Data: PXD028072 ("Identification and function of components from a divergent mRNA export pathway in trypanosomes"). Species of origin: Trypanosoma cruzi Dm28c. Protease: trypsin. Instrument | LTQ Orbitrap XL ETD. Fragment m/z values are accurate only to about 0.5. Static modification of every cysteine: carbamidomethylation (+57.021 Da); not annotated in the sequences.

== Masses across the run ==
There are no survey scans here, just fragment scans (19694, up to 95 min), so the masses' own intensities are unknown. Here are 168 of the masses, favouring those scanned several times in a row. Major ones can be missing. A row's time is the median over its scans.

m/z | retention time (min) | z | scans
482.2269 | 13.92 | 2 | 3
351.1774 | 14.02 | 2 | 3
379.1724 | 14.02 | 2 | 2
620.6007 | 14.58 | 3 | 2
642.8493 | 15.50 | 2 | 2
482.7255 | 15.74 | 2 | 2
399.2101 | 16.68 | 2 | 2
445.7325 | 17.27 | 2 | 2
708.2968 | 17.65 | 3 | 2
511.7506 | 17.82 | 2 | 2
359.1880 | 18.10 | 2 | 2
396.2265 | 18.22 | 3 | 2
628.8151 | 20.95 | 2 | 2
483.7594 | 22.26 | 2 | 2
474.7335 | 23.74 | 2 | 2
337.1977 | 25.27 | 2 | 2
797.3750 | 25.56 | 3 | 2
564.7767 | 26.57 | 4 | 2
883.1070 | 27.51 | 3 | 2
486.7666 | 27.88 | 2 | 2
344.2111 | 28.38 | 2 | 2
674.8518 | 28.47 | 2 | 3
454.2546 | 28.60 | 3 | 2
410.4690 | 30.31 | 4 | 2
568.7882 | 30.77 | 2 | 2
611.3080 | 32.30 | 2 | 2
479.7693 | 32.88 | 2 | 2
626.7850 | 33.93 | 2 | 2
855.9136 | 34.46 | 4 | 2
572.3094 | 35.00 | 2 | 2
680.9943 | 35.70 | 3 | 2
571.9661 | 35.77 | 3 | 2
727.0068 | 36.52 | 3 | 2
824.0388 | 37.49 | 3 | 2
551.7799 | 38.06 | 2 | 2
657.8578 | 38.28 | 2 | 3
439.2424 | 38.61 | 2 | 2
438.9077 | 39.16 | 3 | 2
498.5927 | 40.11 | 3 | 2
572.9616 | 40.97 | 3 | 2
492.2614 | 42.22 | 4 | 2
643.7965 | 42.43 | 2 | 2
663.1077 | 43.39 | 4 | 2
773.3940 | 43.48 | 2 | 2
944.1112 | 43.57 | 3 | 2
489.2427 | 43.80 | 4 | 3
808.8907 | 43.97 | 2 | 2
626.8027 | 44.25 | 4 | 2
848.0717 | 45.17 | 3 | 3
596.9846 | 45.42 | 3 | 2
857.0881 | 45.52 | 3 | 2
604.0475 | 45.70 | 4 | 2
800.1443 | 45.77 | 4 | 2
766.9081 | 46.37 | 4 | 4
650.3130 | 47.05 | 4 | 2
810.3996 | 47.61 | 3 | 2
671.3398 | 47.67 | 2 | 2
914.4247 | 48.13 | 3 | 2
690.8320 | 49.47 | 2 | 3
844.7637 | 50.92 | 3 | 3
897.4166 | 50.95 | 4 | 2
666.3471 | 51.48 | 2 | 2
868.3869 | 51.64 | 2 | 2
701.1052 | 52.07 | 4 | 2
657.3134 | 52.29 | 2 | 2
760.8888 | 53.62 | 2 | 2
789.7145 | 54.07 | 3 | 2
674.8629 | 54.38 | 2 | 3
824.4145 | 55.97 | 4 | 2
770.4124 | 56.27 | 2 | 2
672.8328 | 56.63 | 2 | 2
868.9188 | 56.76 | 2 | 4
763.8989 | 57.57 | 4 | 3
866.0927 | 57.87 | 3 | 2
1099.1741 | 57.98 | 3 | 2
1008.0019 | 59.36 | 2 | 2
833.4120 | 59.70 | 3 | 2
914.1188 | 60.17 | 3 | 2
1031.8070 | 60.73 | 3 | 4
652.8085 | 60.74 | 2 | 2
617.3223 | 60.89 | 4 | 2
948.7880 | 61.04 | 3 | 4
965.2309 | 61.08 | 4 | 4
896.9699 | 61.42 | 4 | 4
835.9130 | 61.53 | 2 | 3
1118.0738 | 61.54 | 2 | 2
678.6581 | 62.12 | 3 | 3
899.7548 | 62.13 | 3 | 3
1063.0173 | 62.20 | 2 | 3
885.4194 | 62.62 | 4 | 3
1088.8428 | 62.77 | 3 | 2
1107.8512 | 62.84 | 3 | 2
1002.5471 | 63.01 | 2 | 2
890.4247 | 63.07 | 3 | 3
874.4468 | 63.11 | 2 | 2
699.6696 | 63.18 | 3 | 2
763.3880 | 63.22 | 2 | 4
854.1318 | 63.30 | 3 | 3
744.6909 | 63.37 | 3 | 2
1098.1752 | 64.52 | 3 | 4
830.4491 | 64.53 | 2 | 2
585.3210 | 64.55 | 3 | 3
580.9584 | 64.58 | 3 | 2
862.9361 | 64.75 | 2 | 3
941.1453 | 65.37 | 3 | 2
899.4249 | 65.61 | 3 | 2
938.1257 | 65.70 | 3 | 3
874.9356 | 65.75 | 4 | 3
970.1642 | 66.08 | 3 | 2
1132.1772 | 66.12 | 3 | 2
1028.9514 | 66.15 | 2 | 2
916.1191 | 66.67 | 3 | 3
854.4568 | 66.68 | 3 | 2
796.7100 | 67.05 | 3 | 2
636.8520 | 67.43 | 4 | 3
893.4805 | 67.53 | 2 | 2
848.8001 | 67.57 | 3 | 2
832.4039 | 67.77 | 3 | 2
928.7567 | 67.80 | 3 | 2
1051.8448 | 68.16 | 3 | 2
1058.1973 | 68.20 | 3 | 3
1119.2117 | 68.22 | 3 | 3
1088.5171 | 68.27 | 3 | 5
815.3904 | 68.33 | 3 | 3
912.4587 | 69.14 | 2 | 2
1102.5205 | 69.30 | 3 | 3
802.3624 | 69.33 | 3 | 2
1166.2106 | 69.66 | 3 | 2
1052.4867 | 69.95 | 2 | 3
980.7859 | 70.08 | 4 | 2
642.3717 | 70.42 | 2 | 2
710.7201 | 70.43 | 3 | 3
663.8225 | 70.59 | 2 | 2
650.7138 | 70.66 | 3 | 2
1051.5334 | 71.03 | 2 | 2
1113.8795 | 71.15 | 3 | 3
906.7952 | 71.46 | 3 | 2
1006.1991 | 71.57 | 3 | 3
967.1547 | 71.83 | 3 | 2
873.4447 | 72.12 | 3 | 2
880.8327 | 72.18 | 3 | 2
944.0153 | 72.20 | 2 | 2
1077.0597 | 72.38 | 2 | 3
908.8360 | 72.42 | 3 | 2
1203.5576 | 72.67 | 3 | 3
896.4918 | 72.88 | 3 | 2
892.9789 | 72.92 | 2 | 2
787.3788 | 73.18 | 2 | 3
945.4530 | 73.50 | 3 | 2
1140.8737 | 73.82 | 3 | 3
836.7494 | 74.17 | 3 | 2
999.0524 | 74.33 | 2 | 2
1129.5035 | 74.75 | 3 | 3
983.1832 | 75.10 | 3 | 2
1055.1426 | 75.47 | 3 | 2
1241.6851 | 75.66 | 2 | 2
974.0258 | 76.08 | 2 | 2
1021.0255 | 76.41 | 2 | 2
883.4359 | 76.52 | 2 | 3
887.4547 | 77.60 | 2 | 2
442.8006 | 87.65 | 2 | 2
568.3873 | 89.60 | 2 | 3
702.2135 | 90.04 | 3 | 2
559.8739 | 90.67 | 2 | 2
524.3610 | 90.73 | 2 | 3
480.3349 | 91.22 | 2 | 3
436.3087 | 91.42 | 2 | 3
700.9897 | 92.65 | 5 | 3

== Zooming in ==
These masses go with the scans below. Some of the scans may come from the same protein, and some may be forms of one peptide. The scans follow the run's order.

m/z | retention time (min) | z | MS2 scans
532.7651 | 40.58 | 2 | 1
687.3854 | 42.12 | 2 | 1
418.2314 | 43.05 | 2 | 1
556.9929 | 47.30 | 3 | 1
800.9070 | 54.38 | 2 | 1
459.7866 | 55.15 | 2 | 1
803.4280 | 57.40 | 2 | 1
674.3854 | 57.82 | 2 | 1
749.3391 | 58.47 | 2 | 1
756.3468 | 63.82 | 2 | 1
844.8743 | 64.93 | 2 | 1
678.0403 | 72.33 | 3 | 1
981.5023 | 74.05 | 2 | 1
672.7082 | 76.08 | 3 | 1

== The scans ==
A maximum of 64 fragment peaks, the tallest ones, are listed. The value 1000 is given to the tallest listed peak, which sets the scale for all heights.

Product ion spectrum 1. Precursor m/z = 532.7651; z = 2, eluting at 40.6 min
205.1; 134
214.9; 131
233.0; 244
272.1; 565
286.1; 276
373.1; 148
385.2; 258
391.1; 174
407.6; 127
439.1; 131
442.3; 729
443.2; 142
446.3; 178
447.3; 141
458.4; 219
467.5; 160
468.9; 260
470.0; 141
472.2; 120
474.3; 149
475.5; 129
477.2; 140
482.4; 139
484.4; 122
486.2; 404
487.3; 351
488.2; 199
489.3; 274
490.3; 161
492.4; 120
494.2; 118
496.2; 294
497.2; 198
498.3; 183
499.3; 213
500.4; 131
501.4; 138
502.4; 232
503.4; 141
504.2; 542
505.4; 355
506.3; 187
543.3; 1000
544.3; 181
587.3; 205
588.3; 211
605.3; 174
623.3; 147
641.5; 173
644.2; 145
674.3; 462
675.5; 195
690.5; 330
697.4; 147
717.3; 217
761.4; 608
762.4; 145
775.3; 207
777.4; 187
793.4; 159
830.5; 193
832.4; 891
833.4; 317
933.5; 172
Identified fragments: [(205.1, "a2"), (233.0, "b2"), (272.1, "y2"), (286.1, "b3-H2O"), (373.1, "b4-H2O"), (385.2, "y3"), (391.1, "b4"), (442.3, "y4"), (443.2, "y4 iso1"), (504.2, "b5-H2O"), (543.3, "y5"), (544.3, "y5 iso1"), (605.3, "b6-H2O"), (674.3, "y6"), (675.5, "y6 iso1"), (761.4, "y7"), (762.4, "y7 iso1"), (775.3, "b8-H2O"), (793.4, "b8"), (832.4, "y8"), (833.4, "y8 iso1"), (933.5, "y9")]
Best match: MTASMTGLPR
Match confidence: 0.99
From: Phosphoglycerate kinase (TCDM_02085, V5BX24)

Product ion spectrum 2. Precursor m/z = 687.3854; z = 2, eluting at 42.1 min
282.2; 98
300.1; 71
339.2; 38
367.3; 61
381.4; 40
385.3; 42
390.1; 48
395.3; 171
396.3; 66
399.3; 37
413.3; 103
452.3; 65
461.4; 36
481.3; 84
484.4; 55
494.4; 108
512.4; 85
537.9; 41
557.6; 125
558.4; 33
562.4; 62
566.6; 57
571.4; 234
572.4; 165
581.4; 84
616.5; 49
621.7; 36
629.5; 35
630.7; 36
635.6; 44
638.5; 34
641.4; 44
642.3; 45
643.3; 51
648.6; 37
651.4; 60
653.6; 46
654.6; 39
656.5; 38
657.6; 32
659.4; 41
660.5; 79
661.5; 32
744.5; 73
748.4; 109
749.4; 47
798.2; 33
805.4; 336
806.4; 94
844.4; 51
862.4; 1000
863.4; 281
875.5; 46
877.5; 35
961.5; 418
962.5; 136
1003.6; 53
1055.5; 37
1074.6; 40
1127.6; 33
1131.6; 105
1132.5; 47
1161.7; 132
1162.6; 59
Identified fragments: [(282.2, "b3-H2O"), (300.1, "b3"), (385.3, "a4"), (390.1, "y4"), (395.3, "b4-H2O"), (413.3, "b4"), (461.4, "y5"), (481.3, "y11++"), (484.4, "a5"), (494.4, "b5-H2O"), (512.4, "b5"), (537.9, "y12++"), (562.4, "y6"), (581.4, "y13++"), (748.4, "y8"), (749.4, "y8 iso1"), (805.4, "y9"), (806.4, "y9 iso1"), (844.4, "y10-H2O"), (862.4, "y10"), (863.4, "y10 iso1"), (961.5, "y11"), (962.5, "y11 iso1"), (1055.5, "b12"), (1074.6, "y12"), (1161.7, "y13"), (1162.6, "y13 iso1")]
Best match: LVSIVGGGETAAATK
Match confidence: 0.99
From: Phosphoglycerate kinase (TCDM_02085, V5BX24)

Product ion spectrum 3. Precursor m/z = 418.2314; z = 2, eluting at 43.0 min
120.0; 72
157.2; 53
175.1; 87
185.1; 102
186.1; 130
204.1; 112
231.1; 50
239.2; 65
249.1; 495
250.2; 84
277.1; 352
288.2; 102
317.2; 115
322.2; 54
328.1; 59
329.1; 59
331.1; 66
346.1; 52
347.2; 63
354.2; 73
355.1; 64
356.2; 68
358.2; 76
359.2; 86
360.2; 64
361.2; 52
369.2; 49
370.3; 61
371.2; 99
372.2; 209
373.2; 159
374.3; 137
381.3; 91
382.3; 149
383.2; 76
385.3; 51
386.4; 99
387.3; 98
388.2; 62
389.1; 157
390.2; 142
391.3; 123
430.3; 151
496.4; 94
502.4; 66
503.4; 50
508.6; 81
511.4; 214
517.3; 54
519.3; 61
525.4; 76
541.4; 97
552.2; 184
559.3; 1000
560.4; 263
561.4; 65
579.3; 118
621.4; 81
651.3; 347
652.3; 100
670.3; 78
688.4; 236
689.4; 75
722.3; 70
Identified fragments: [(186.1, "y2-H2O"), (204.1, "y2"), (249.1, "a2"), (277.1, "b2"), (317.2, "y3"), (430.3, "y4"), (519.3, "b4"), (559.3, "y5"), (560.4, "y5 iso1"), (670.3, "y6-H2O"), (688.4, "y6")]
Best match: FEELLGK
Match confidence: 0.98
From: Phosphoglycerate kinase (TCDM_02085, V5BX24)

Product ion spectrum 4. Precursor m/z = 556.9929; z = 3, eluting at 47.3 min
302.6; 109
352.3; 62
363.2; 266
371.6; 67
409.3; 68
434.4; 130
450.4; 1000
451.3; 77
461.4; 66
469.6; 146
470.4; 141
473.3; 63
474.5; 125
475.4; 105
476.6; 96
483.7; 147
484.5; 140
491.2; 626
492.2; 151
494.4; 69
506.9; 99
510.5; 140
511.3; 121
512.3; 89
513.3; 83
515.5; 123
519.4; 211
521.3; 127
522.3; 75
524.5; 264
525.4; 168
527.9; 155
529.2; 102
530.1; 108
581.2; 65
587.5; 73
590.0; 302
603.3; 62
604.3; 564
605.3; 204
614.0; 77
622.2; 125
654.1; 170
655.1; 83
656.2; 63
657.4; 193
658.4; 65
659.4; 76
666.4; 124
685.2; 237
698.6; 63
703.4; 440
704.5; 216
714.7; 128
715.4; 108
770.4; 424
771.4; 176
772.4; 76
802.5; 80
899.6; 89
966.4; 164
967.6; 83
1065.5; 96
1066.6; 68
Identified fragments: [(302.6, "y5++"), (352.3, "y6++"), (363.2, "y3"), (434.4, "b8++"), (450.4, "y8++"), (473.3, "y4-H2O"), (483.7, "b9++"), (491.2, "y4"), (492.2, "y4 iso1"), (506.9, "y9++"), (590.0, "b11++"), (604.3, "y5"), (605.3, "y5 iso1"), (614.0, "y11++"), (654.1, "b12++"), (657.4, "b6 or y12++"), (703.4, "y6"), (704.5, "y6 iso1"), (714.7, "y13++"), (770.4, "b7"), (771.4, "b7 iso1"), (802.5, "y7"), (899.6, "y8"), (966.4, "b9"), (967.6, "b9 iso1"), (1065.5, "b10"), (1066.6, "b10 iso1")]
Best match: LKNSVDIPVVIQSTR
Match confidence: 0.99
From: Phosphoglycerate kinase (TCDM_02085, V5BX24)

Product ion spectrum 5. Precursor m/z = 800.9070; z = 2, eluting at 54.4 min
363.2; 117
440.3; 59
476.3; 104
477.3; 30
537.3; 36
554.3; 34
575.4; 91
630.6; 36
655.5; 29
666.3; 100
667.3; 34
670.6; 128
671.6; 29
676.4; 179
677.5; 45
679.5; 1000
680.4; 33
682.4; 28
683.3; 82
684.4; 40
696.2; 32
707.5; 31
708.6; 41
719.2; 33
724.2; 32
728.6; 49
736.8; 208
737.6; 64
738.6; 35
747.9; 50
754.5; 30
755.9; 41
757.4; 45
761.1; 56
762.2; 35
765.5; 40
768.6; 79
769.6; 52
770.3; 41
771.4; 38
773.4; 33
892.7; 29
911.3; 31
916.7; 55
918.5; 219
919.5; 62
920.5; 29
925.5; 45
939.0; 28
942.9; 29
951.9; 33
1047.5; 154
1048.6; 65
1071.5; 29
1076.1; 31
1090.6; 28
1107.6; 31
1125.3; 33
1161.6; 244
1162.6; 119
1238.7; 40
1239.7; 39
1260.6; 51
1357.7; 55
Identified fragments: [(363.2, "y3"), (440.3, "b5"), (476.3, "y4"), (477.3, "y4 iso1"), (537.3, "b6-NH3"), (554.3, "b6"), (575.4, "y5"), (666.3, "b7-NH3"), (667.3, "b7-NH3 iso1"), (670.6, "y12-H2O++"), (676.4, "y6"), (677.5, "y6 iso1"), (679.5, "y12++"), (683.3, "b7"), (684.4, "b7 iso1"), (736.8, "y13++"), (918.5, "y8"), (919.5, "y8 iso1"), (925.5, "b9"), (1047.5, "y9"), (1048.6, "y9 iso1"), (1107.6, "b11-H2O"), (1161.6, "y10"), (1162.6, "y10 iso1"), (1238.7, "b12"), (1260.6, "y11"), (1357.7, "y12")]
Best match: GADPVNEELTVLSEK
Match confidence: 0.99
From: Thioredoxin domain-containing protein (TCDM_05896, V5AXR3)

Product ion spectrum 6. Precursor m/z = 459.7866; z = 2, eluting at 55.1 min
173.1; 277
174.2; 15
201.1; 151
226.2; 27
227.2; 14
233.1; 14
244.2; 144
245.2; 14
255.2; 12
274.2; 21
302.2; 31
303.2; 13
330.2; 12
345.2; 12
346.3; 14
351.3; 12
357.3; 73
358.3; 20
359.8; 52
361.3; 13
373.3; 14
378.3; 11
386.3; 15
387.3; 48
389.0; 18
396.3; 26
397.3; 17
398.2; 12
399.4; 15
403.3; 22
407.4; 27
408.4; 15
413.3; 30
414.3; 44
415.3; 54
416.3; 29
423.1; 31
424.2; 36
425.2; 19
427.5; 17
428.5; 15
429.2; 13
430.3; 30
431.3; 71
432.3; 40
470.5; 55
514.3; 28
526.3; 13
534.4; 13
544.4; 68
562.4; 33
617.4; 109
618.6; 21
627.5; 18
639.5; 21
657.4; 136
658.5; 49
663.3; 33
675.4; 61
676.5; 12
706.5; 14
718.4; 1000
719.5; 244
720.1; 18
Identified fragments: [(173.1, "a2"), (201.1, "b2"), (226.2, "y2-H2O"), (244.2, "y2"), (274.2, "a3"), (302.2, "b3"), (357.3, "y3"), (358.3, "y3 iso1"), (359.8, "y6++"), (431.3, "b4-H2O"), (470.5, "y4"), (544.4, "b5-H2O"), (562.4, "b5"), (617.4, "y5"), (618.6, "y5 iso1"), (657.4, "b6-H2O"), (658.5, "b6-H2O iso1"), (675.4, "b6"), (676.5, "b6 iso1"), (718.4, "y6"), (719.5, "y6 iso1")]
Best match: SITFLIPK
Match confidence: 0.99
From: Phosphoglycerate kinase (TCDM_02085, V5BX24)

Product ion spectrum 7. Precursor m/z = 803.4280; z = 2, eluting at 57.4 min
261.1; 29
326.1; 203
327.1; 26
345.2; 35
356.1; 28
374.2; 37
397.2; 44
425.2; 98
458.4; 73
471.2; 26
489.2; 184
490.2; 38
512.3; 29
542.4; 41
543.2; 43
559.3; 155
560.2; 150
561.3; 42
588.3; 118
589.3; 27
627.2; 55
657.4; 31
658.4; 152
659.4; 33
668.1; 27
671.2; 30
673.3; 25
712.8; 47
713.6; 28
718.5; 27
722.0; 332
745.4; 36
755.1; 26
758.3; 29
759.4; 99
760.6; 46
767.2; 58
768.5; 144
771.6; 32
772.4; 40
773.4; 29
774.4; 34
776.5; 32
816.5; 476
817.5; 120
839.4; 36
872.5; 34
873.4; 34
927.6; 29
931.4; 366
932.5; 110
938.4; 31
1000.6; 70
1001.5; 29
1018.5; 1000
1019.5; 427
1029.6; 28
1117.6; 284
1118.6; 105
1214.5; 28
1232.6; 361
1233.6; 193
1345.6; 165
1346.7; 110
Identified fragments: [(261.1, "b2"), (345.2, "y3"), (356.1, "b3-H2O"), (374.2, "b3"), (458.4, "y4"), (471.2, "b4-H2O"), (489.2, "b4"), (490.2, "b4 iso1"), (559.3, "y5"), (588.3, "b5"), (589.3, "b5 iso1"), (657.4, "b6-H2O"), (658.4, "y6"), (659.4, "y6 iso1"), (673.3, "y13++"), (722.0, "y14++"), (759.4, "y7"), (772.4, "b7-H2O"), (816.5, "y8"), (817.5, "y8 iso1"), (931.4, "y9"), (932.5, "y9 iso1"), (1000.6, "y10-H2O"), (1018.5, "y10"), (1019.5, "y10 iso1"), (1117.6, "y11"), (1118.6, "y11 iso1"), (1214.5, "y12-H2O"), (1232.6, "y12"), (1233.6, "y12 iso1"), (1345.6, "y13"), (1346.7, "y13 iso1")]
Best match: YPLDVSDGTVTLVAR
Match confidence: 0.99
From: Phosphoglycerate kinase (TCDM_02085, V5BX24)

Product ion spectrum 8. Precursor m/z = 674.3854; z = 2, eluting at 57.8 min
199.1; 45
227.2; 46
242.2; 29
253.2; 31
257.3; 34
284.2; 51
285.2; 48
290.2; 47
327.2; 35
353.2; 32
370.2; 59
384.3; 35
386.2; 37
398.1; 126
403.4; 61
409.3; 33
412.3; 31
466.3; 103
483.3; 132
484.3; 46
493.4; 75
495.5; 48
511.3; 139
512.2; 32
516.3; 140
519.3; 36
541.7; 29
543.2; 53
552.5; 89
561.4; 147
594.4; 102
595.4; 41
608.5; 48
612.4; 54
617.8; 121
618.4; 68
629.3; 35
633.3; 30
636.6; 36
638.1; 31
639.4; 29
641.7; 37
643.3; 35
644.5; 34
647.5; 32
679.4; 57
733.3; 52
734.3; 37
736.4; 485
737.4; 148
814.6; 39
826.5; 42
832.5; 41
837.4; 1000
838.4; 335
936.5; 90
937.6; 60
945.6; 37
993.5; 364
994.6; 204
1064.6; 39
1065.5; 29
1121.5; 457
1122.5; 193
Identified fragments: [(199.1, "a2"), (227.2, "b2"), (284.2, "b3"), (290.2, "y2"), (327.2, "a4"), (384.3, "a5"), (386.2, "y3-NH3"), (403.4, "y3"), (412.3, "b5"), (483.3, "a6"), (493.4, "b6-H2O"), (511.3, "b6"), (512.2, "b6 iso1"), (516.3, "y4"), (552.5, "y11-H2O++"), (561.4, "y11++"), (594.4, "b7-H2O"), (595.4, "b7-H2O iso1"), (612.4, "b7"), (617.8, "y12++"), (679.4, "y5"), (736.4, "y6"), (737.4, "y6 iso1"), (832.5, "b9"), (837.4, "y7"), (838.4, "y7 iso1"), (936.5, "y8"), (937.6, "y8 iso1"), (945.6, "b10"), (993.5, "y9"), (994.6, "y9 iso1"), (1064.6, "y10"), (1065.5, "y10 iso1"), (1121.5, "y11"), (1122.5, "y11 iso1")]
Best match: ILGAGVTGYLIDR
Match confidence: 0.99
From: Phosphoglycerate kinase (TCDM_02085, V5BX24)

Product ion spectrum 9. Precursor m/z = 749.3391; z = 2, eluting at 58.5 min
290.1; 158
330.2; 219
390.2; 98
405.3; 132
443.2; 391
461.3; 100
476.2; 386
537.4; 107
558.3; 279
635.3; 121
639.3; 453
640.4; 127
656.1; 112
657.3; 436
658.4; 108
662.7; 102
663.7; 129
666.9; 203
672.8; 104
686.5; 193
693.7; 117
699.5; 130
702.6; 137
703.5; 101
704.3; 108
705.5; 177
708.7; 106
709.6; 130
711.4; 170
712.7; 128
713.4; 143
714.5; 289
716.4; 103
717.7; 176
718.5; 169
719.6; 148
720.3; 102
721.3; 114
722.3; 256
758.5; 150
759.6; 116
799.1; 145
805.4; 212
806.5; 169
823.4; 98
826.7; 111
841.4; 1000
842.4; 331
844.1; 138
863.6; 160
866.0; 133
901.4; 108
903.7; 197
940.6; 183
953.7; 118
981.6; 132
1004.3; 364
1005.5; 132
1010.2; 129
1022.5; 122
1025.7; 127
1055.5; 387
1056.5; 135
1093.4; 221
Identified fragments: [(290.1, "y2"), (330.2, "b3"), (405.3, "y3"), (443.2, "b4"), (476.2, "y4"), (558.3, "b5"), (639.3, "y5"), (640.4, "y5 iso1"), (657.3, "b6"), (658.4, "b6 iso1"), (722.3, "y6-H2O"), (758.5, "b7"), (841.4, "y7"), (842.4, "y7 iso1"), (1022.5, "b9"), (1055.5, "y9"), (1056.5, "y9 iso1")]
Best match: [Acetyl]-TDAIDVTTYADDR
Match confidence: 0.99
From: Thioredoxin domain-containing protein (TCDM_05896, V5AXR3)

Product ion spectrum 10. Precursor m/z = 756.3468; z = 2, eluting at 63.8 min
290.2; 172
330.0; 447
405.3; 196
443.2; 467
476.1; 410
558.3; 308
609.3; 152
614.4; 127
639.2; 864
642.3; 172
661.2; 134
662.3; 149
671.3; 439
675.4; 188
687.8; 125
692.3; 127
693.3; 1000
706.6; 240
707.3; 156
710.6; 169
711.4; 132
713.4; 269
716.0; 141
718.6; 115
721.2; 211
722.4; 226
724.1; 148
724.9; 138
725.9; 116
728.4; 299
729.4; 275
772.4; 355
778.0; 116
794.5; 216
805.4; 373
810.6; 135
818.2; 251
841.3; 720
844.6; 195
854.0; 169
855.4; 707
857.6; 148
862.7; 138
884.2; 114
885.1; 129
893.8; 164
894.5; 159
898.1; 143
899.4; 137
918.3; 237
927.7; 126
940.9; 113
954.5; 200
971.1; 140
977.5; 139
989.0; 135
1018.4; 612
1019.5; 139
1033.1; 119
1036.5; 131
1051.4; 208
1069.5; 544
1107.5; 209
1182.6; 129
Identified fragments: [(290.2, "y2"), (330.0, "b3"), (405.3, "y3"), (443.2, "b4"), (476.1, "y4"), (558.3, "b5"), (639.2, "y5"), (671.3, "b6"), (772.4, "b7"), (841.3, "y7"), (855.4, "b8-H2O"), (954.5, "y8"), (1018.4, "b9-H2O"), (1019.5, "b9-H2O iso1"), (1036.5, "b9"), (1051.4, "y9-H2O"), (1069.5, "y9"), (1107.5, "b10"), (1182.6, "y10")]
Best match: [Acetyl]-TDAIDLTTYADDR
Match confidence: 0.99
From: a variant or close relative of Thioredoxin domain-containing protein (TCDM_05896, V5AXR3)

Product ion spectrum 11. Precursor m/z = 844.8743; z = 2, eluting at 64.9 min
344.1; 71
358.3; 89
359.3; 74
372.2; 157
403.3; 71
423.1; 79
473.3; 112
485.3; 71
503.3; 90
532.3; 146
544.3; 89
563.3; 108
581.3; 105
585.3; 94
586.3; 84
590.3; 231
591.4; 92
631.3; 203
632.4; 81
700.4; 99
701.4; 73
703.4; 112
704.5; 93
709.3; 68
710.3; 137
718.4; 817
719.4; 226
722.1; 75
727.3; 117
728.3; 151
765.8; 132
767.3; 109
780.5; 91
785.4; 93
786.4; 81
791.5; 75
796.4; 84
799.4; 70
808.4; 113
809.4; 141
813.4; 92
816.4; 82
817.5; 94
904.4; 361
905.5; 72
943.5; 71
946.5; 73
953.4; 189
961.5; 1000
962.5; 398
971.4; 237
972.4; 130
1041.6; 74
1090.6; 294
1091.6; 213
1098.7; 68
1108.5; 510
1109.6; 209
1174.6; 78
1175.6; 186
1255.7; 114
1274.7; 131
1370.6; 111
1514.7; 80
Identified fragments: [(403.3, "y3"), (532.3, "y4"), (563.3, "b5-H2O"), (581.3, "b5"), (631.3, "y5"), (632.4, "y5 iso1"), (710.3, "b6-H2O"), (718.4, "y6"), (719.4, "y6 iso1"), (728.3, "b6"), (765.8, "y12++"), (767.3, "b7-H2O"), (785.4, "b7"), (904.4, "y7"), (905.5, "y7 iso1"), (943.5, "y8-H2O"), (953.4, "b8-H2O"), (961.5, "y8"), (962.5, "y8 iso1"), (971.4, "b8"), (972.4, "b8 iso1"), (1108.5, "y9"), (1109.6, "y9 iso1"), (1255.7, "y10"), (1370.6, "y11"), (1514.7, "b13")]
Best match: SACDFFGWSVEEVR
Match confidence: 0.99
From: Phosphoglycerate kinase (TCDM_02085, V5BX24)

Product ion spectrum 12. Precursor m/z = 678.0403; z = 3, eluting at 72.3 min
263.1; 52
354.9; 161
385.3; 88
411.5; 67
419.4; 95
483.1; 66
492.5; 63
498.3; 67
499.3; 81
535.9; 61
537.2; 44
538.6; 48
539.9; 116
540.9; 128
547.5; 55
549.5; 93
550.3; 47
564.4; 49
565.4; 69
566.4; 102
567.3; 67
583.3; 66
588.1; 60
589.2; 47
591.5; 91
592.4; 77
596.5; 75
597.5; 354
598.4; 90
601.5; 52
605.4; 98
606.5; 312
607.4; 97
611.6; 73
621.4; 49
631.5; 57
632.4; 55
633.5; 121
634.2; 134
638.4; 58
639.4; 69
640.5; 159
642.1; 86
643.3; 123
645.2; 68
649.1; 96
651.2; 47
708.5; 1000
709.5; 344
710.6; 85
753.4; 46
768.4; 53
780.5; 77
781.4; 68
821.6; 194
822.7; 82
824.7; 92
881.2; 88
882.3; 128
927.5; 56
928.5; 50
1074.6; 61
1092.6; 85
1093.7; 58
Identified fragments: [(354.9, "y6++"), (385.3, "y3"), (498.3, "y4"), (499.3, "b9++"), (540.9, "b10-H2O++"), (597.5, "b11-H2O++"), (606.5, "b11++"), (708.5, "y6"), (709.5, "y6 iso1"), (821.6, "y7"), (822.7, "y7 iso1"), (824.7, "b15++"), (881.2, "b16++")]
Best match: DPHASM[Oxidation]VGWTILPIILPR
Match confidence: 0.98
From: Phosphoglycerate kinase (TCDM_02085, V5BX24)

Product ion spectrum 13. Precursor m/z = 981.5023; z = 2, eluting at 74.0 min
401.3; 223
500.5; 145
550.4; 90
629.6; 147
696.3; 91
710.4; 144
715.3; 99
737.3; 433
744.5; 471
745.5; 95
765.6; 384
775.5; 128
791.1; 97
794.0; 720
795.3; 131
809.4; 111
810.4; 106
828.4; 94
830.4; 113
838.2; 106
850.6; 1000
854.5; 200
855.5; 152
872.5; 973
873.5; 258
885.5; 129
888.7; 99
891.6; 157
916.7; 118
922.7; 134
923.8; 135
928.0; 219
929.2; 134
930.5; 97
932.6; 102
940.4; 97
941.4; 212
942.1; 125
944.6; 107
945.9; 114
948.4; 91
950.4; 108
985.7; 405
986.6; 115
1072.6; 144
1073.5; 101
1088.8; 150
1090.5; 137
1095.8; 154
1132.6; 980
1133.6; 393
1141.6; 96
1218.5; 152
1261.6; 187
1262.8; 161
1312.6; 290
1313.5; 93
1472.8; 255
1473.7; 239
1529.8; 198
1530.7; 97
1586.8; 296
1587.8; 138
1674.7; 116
Identified fragments: [(401.3, "y3"), (500.5, "y4"), (737.3, "y12++"), (744.5, "y6"), (745.5, "y6 iso1"), (765.6, "y13++"), (794.0, "y14++"), (830.4, "b8"), (850.6, "y15++"), (854.5, "y7-H2O"), (872.5, "y7"), (873.5, "y7 iso1"), (985.7, "y8"), (986.6, "y8 iso1"), (1072.6, "b10-H2O"), (1090.5, "b10"), (1132.6, "y9"), (1133.6, "y9 iso1"), (1218.5, "b11"), (1261.6, "y10"), (1262.8, "y10 iso1"), (1472.8, "y12"), (1473.7, "y12 iso1"), (1529.8, "y13"), (1530.7, "y13 iso1"), (1586.8, "y14"), (1587.8, "y14 iso1"), (1674.7, "b15")]
Best match: DFLGGPNEFIQDEVLLR
Match confidence: 0.99
From: Putative retrotransposon hot spot protein (RHS) (C4B63_131g51, A0A2V2UQ07)

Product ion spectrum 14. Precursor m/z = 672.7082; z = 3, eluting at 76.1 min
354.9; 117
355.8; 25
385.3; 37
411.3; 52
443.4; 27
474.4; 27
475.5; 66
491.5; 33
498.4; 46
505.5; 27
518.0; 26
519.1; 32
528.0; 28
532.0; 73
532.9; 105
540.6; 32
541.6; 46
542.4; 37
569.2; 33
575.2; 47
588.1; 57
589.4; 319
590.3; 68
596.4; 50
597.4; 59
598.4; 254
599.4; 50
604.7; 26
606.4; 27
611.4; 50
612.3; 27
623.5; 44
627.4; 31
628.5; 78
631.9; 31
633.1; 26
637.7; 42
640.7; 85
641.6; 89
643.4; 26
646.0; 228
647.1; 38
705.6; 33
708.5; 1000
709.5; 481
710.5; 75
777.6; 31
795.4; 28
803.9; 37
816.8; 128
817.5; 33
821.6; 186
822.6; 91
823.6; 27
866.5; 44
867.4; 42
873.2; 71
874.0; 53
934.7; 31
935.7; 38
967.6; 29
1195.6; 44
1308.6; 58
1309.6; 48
Against scan 12, this peptide measures about 16.00 Da lighter. Shared peaks include that scan's y3, y4, y6, y6++ and y7. Moved by the same mass, divided by the ion's charge: scan 12's b11++ to 598.4, b15++ to 816.8, b16++ to 873.2.
Identified fragments: [(354.9, "y6++"), (385.3, "y3"), (498.4, "y4"), (532.9, "b10-H2O++"), (589.4, "b11-H2O++"), (598.4, "b11++"), (646.0, "b12-H2O++"), (708.5, "y6"), (709.5, "y6 iso1"), (795.4, "b8"), (816.8, "b15++"), (821.6, "y7"), (822.6, "y7 iso1"), (873.2, "b16++"), (934.7, "y8"), (1195.6, "b11"), (1308.6, "b12"), (1309.6, "b12 iso1")]
Best match: DPHASMVGWTILPIILPR
Match confidence: 0.98
From: Phosphoglycerate kinase (TCDM_02085, V5BX24)

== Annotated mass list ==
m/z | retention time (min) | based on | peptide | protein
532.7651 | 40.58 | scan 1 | MTASMTGLPR | Phosphoglycerate kinase (V5BX24)
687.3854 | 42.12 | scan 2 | LVSIVGGGETAAATK | Phosphoglycerate kinase (V5BX24)
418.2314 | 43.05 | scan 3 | FEELLGK | Phosphoglycerate kinase (V5BX24)
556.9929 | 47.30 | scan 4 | LKNSVDIPVVIQSTR | Phosphoglycerate kinase (V5BX24)
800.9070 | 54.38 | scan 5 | GADPVNEELTVLSEK | Thioredoxin domain-containing protein (V5AXR3)
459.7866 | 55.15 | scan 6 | SITFLIPK | Phosphoglycerate kinase (V5BX24)
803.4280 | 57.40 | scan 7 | YPLDVSDGTVTLVAR | Phosphoglycerate kinase (V5BX24)
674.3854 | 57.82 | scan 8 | ILGAGVTGYLIDR | Phosphoglycerate kinase (V5BX24)
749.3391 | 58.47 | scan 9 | [Acetyl]-TDAIDVTTYADDR | Thioredoxin domain-containing protein (V5AXR3)
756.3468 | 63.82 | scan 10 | [Acetyl]-TDAIDLTTYADDR | a variant or close relative of Thioredoxin domain-containing protein (V5AXR3)
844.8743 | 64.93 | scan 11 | SACDFFGWSVEEVR | Phosphoglycerate kinase (V5BX24)
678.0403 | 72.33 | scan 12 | DPHASM[Oxidation]VGWTILPIILPR | Phosphoglycerate kinase (V5BX24)
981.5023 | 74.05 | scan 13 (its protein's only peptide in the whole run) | DFLGGPNEFIQDEVLLR | Putative retrotransposon hot spot protein (RHS) (A0A2V2UQ07) (rests on one peptide)
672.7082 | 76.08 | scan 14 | DPHASMVGWTILPIILPR | Phosphoglycerate kinase (V5BX24)

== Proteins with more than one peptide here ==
- Scans 1, 2, 3, 4, 6, 7, 8, 11, 12 and 14: 9 peptides of Phosphoglycerate kinase (TCDM_02085, V5BX24). These scans cover residues 33-46, 49-104, 199-205, 273-295 and 474-488 of its 527 residues.
- Scans 5, 9 and 10: 3 peptides of Thioredoxin domain-containing protein (TCDM_05896, V5AXR3) or of its close relatives.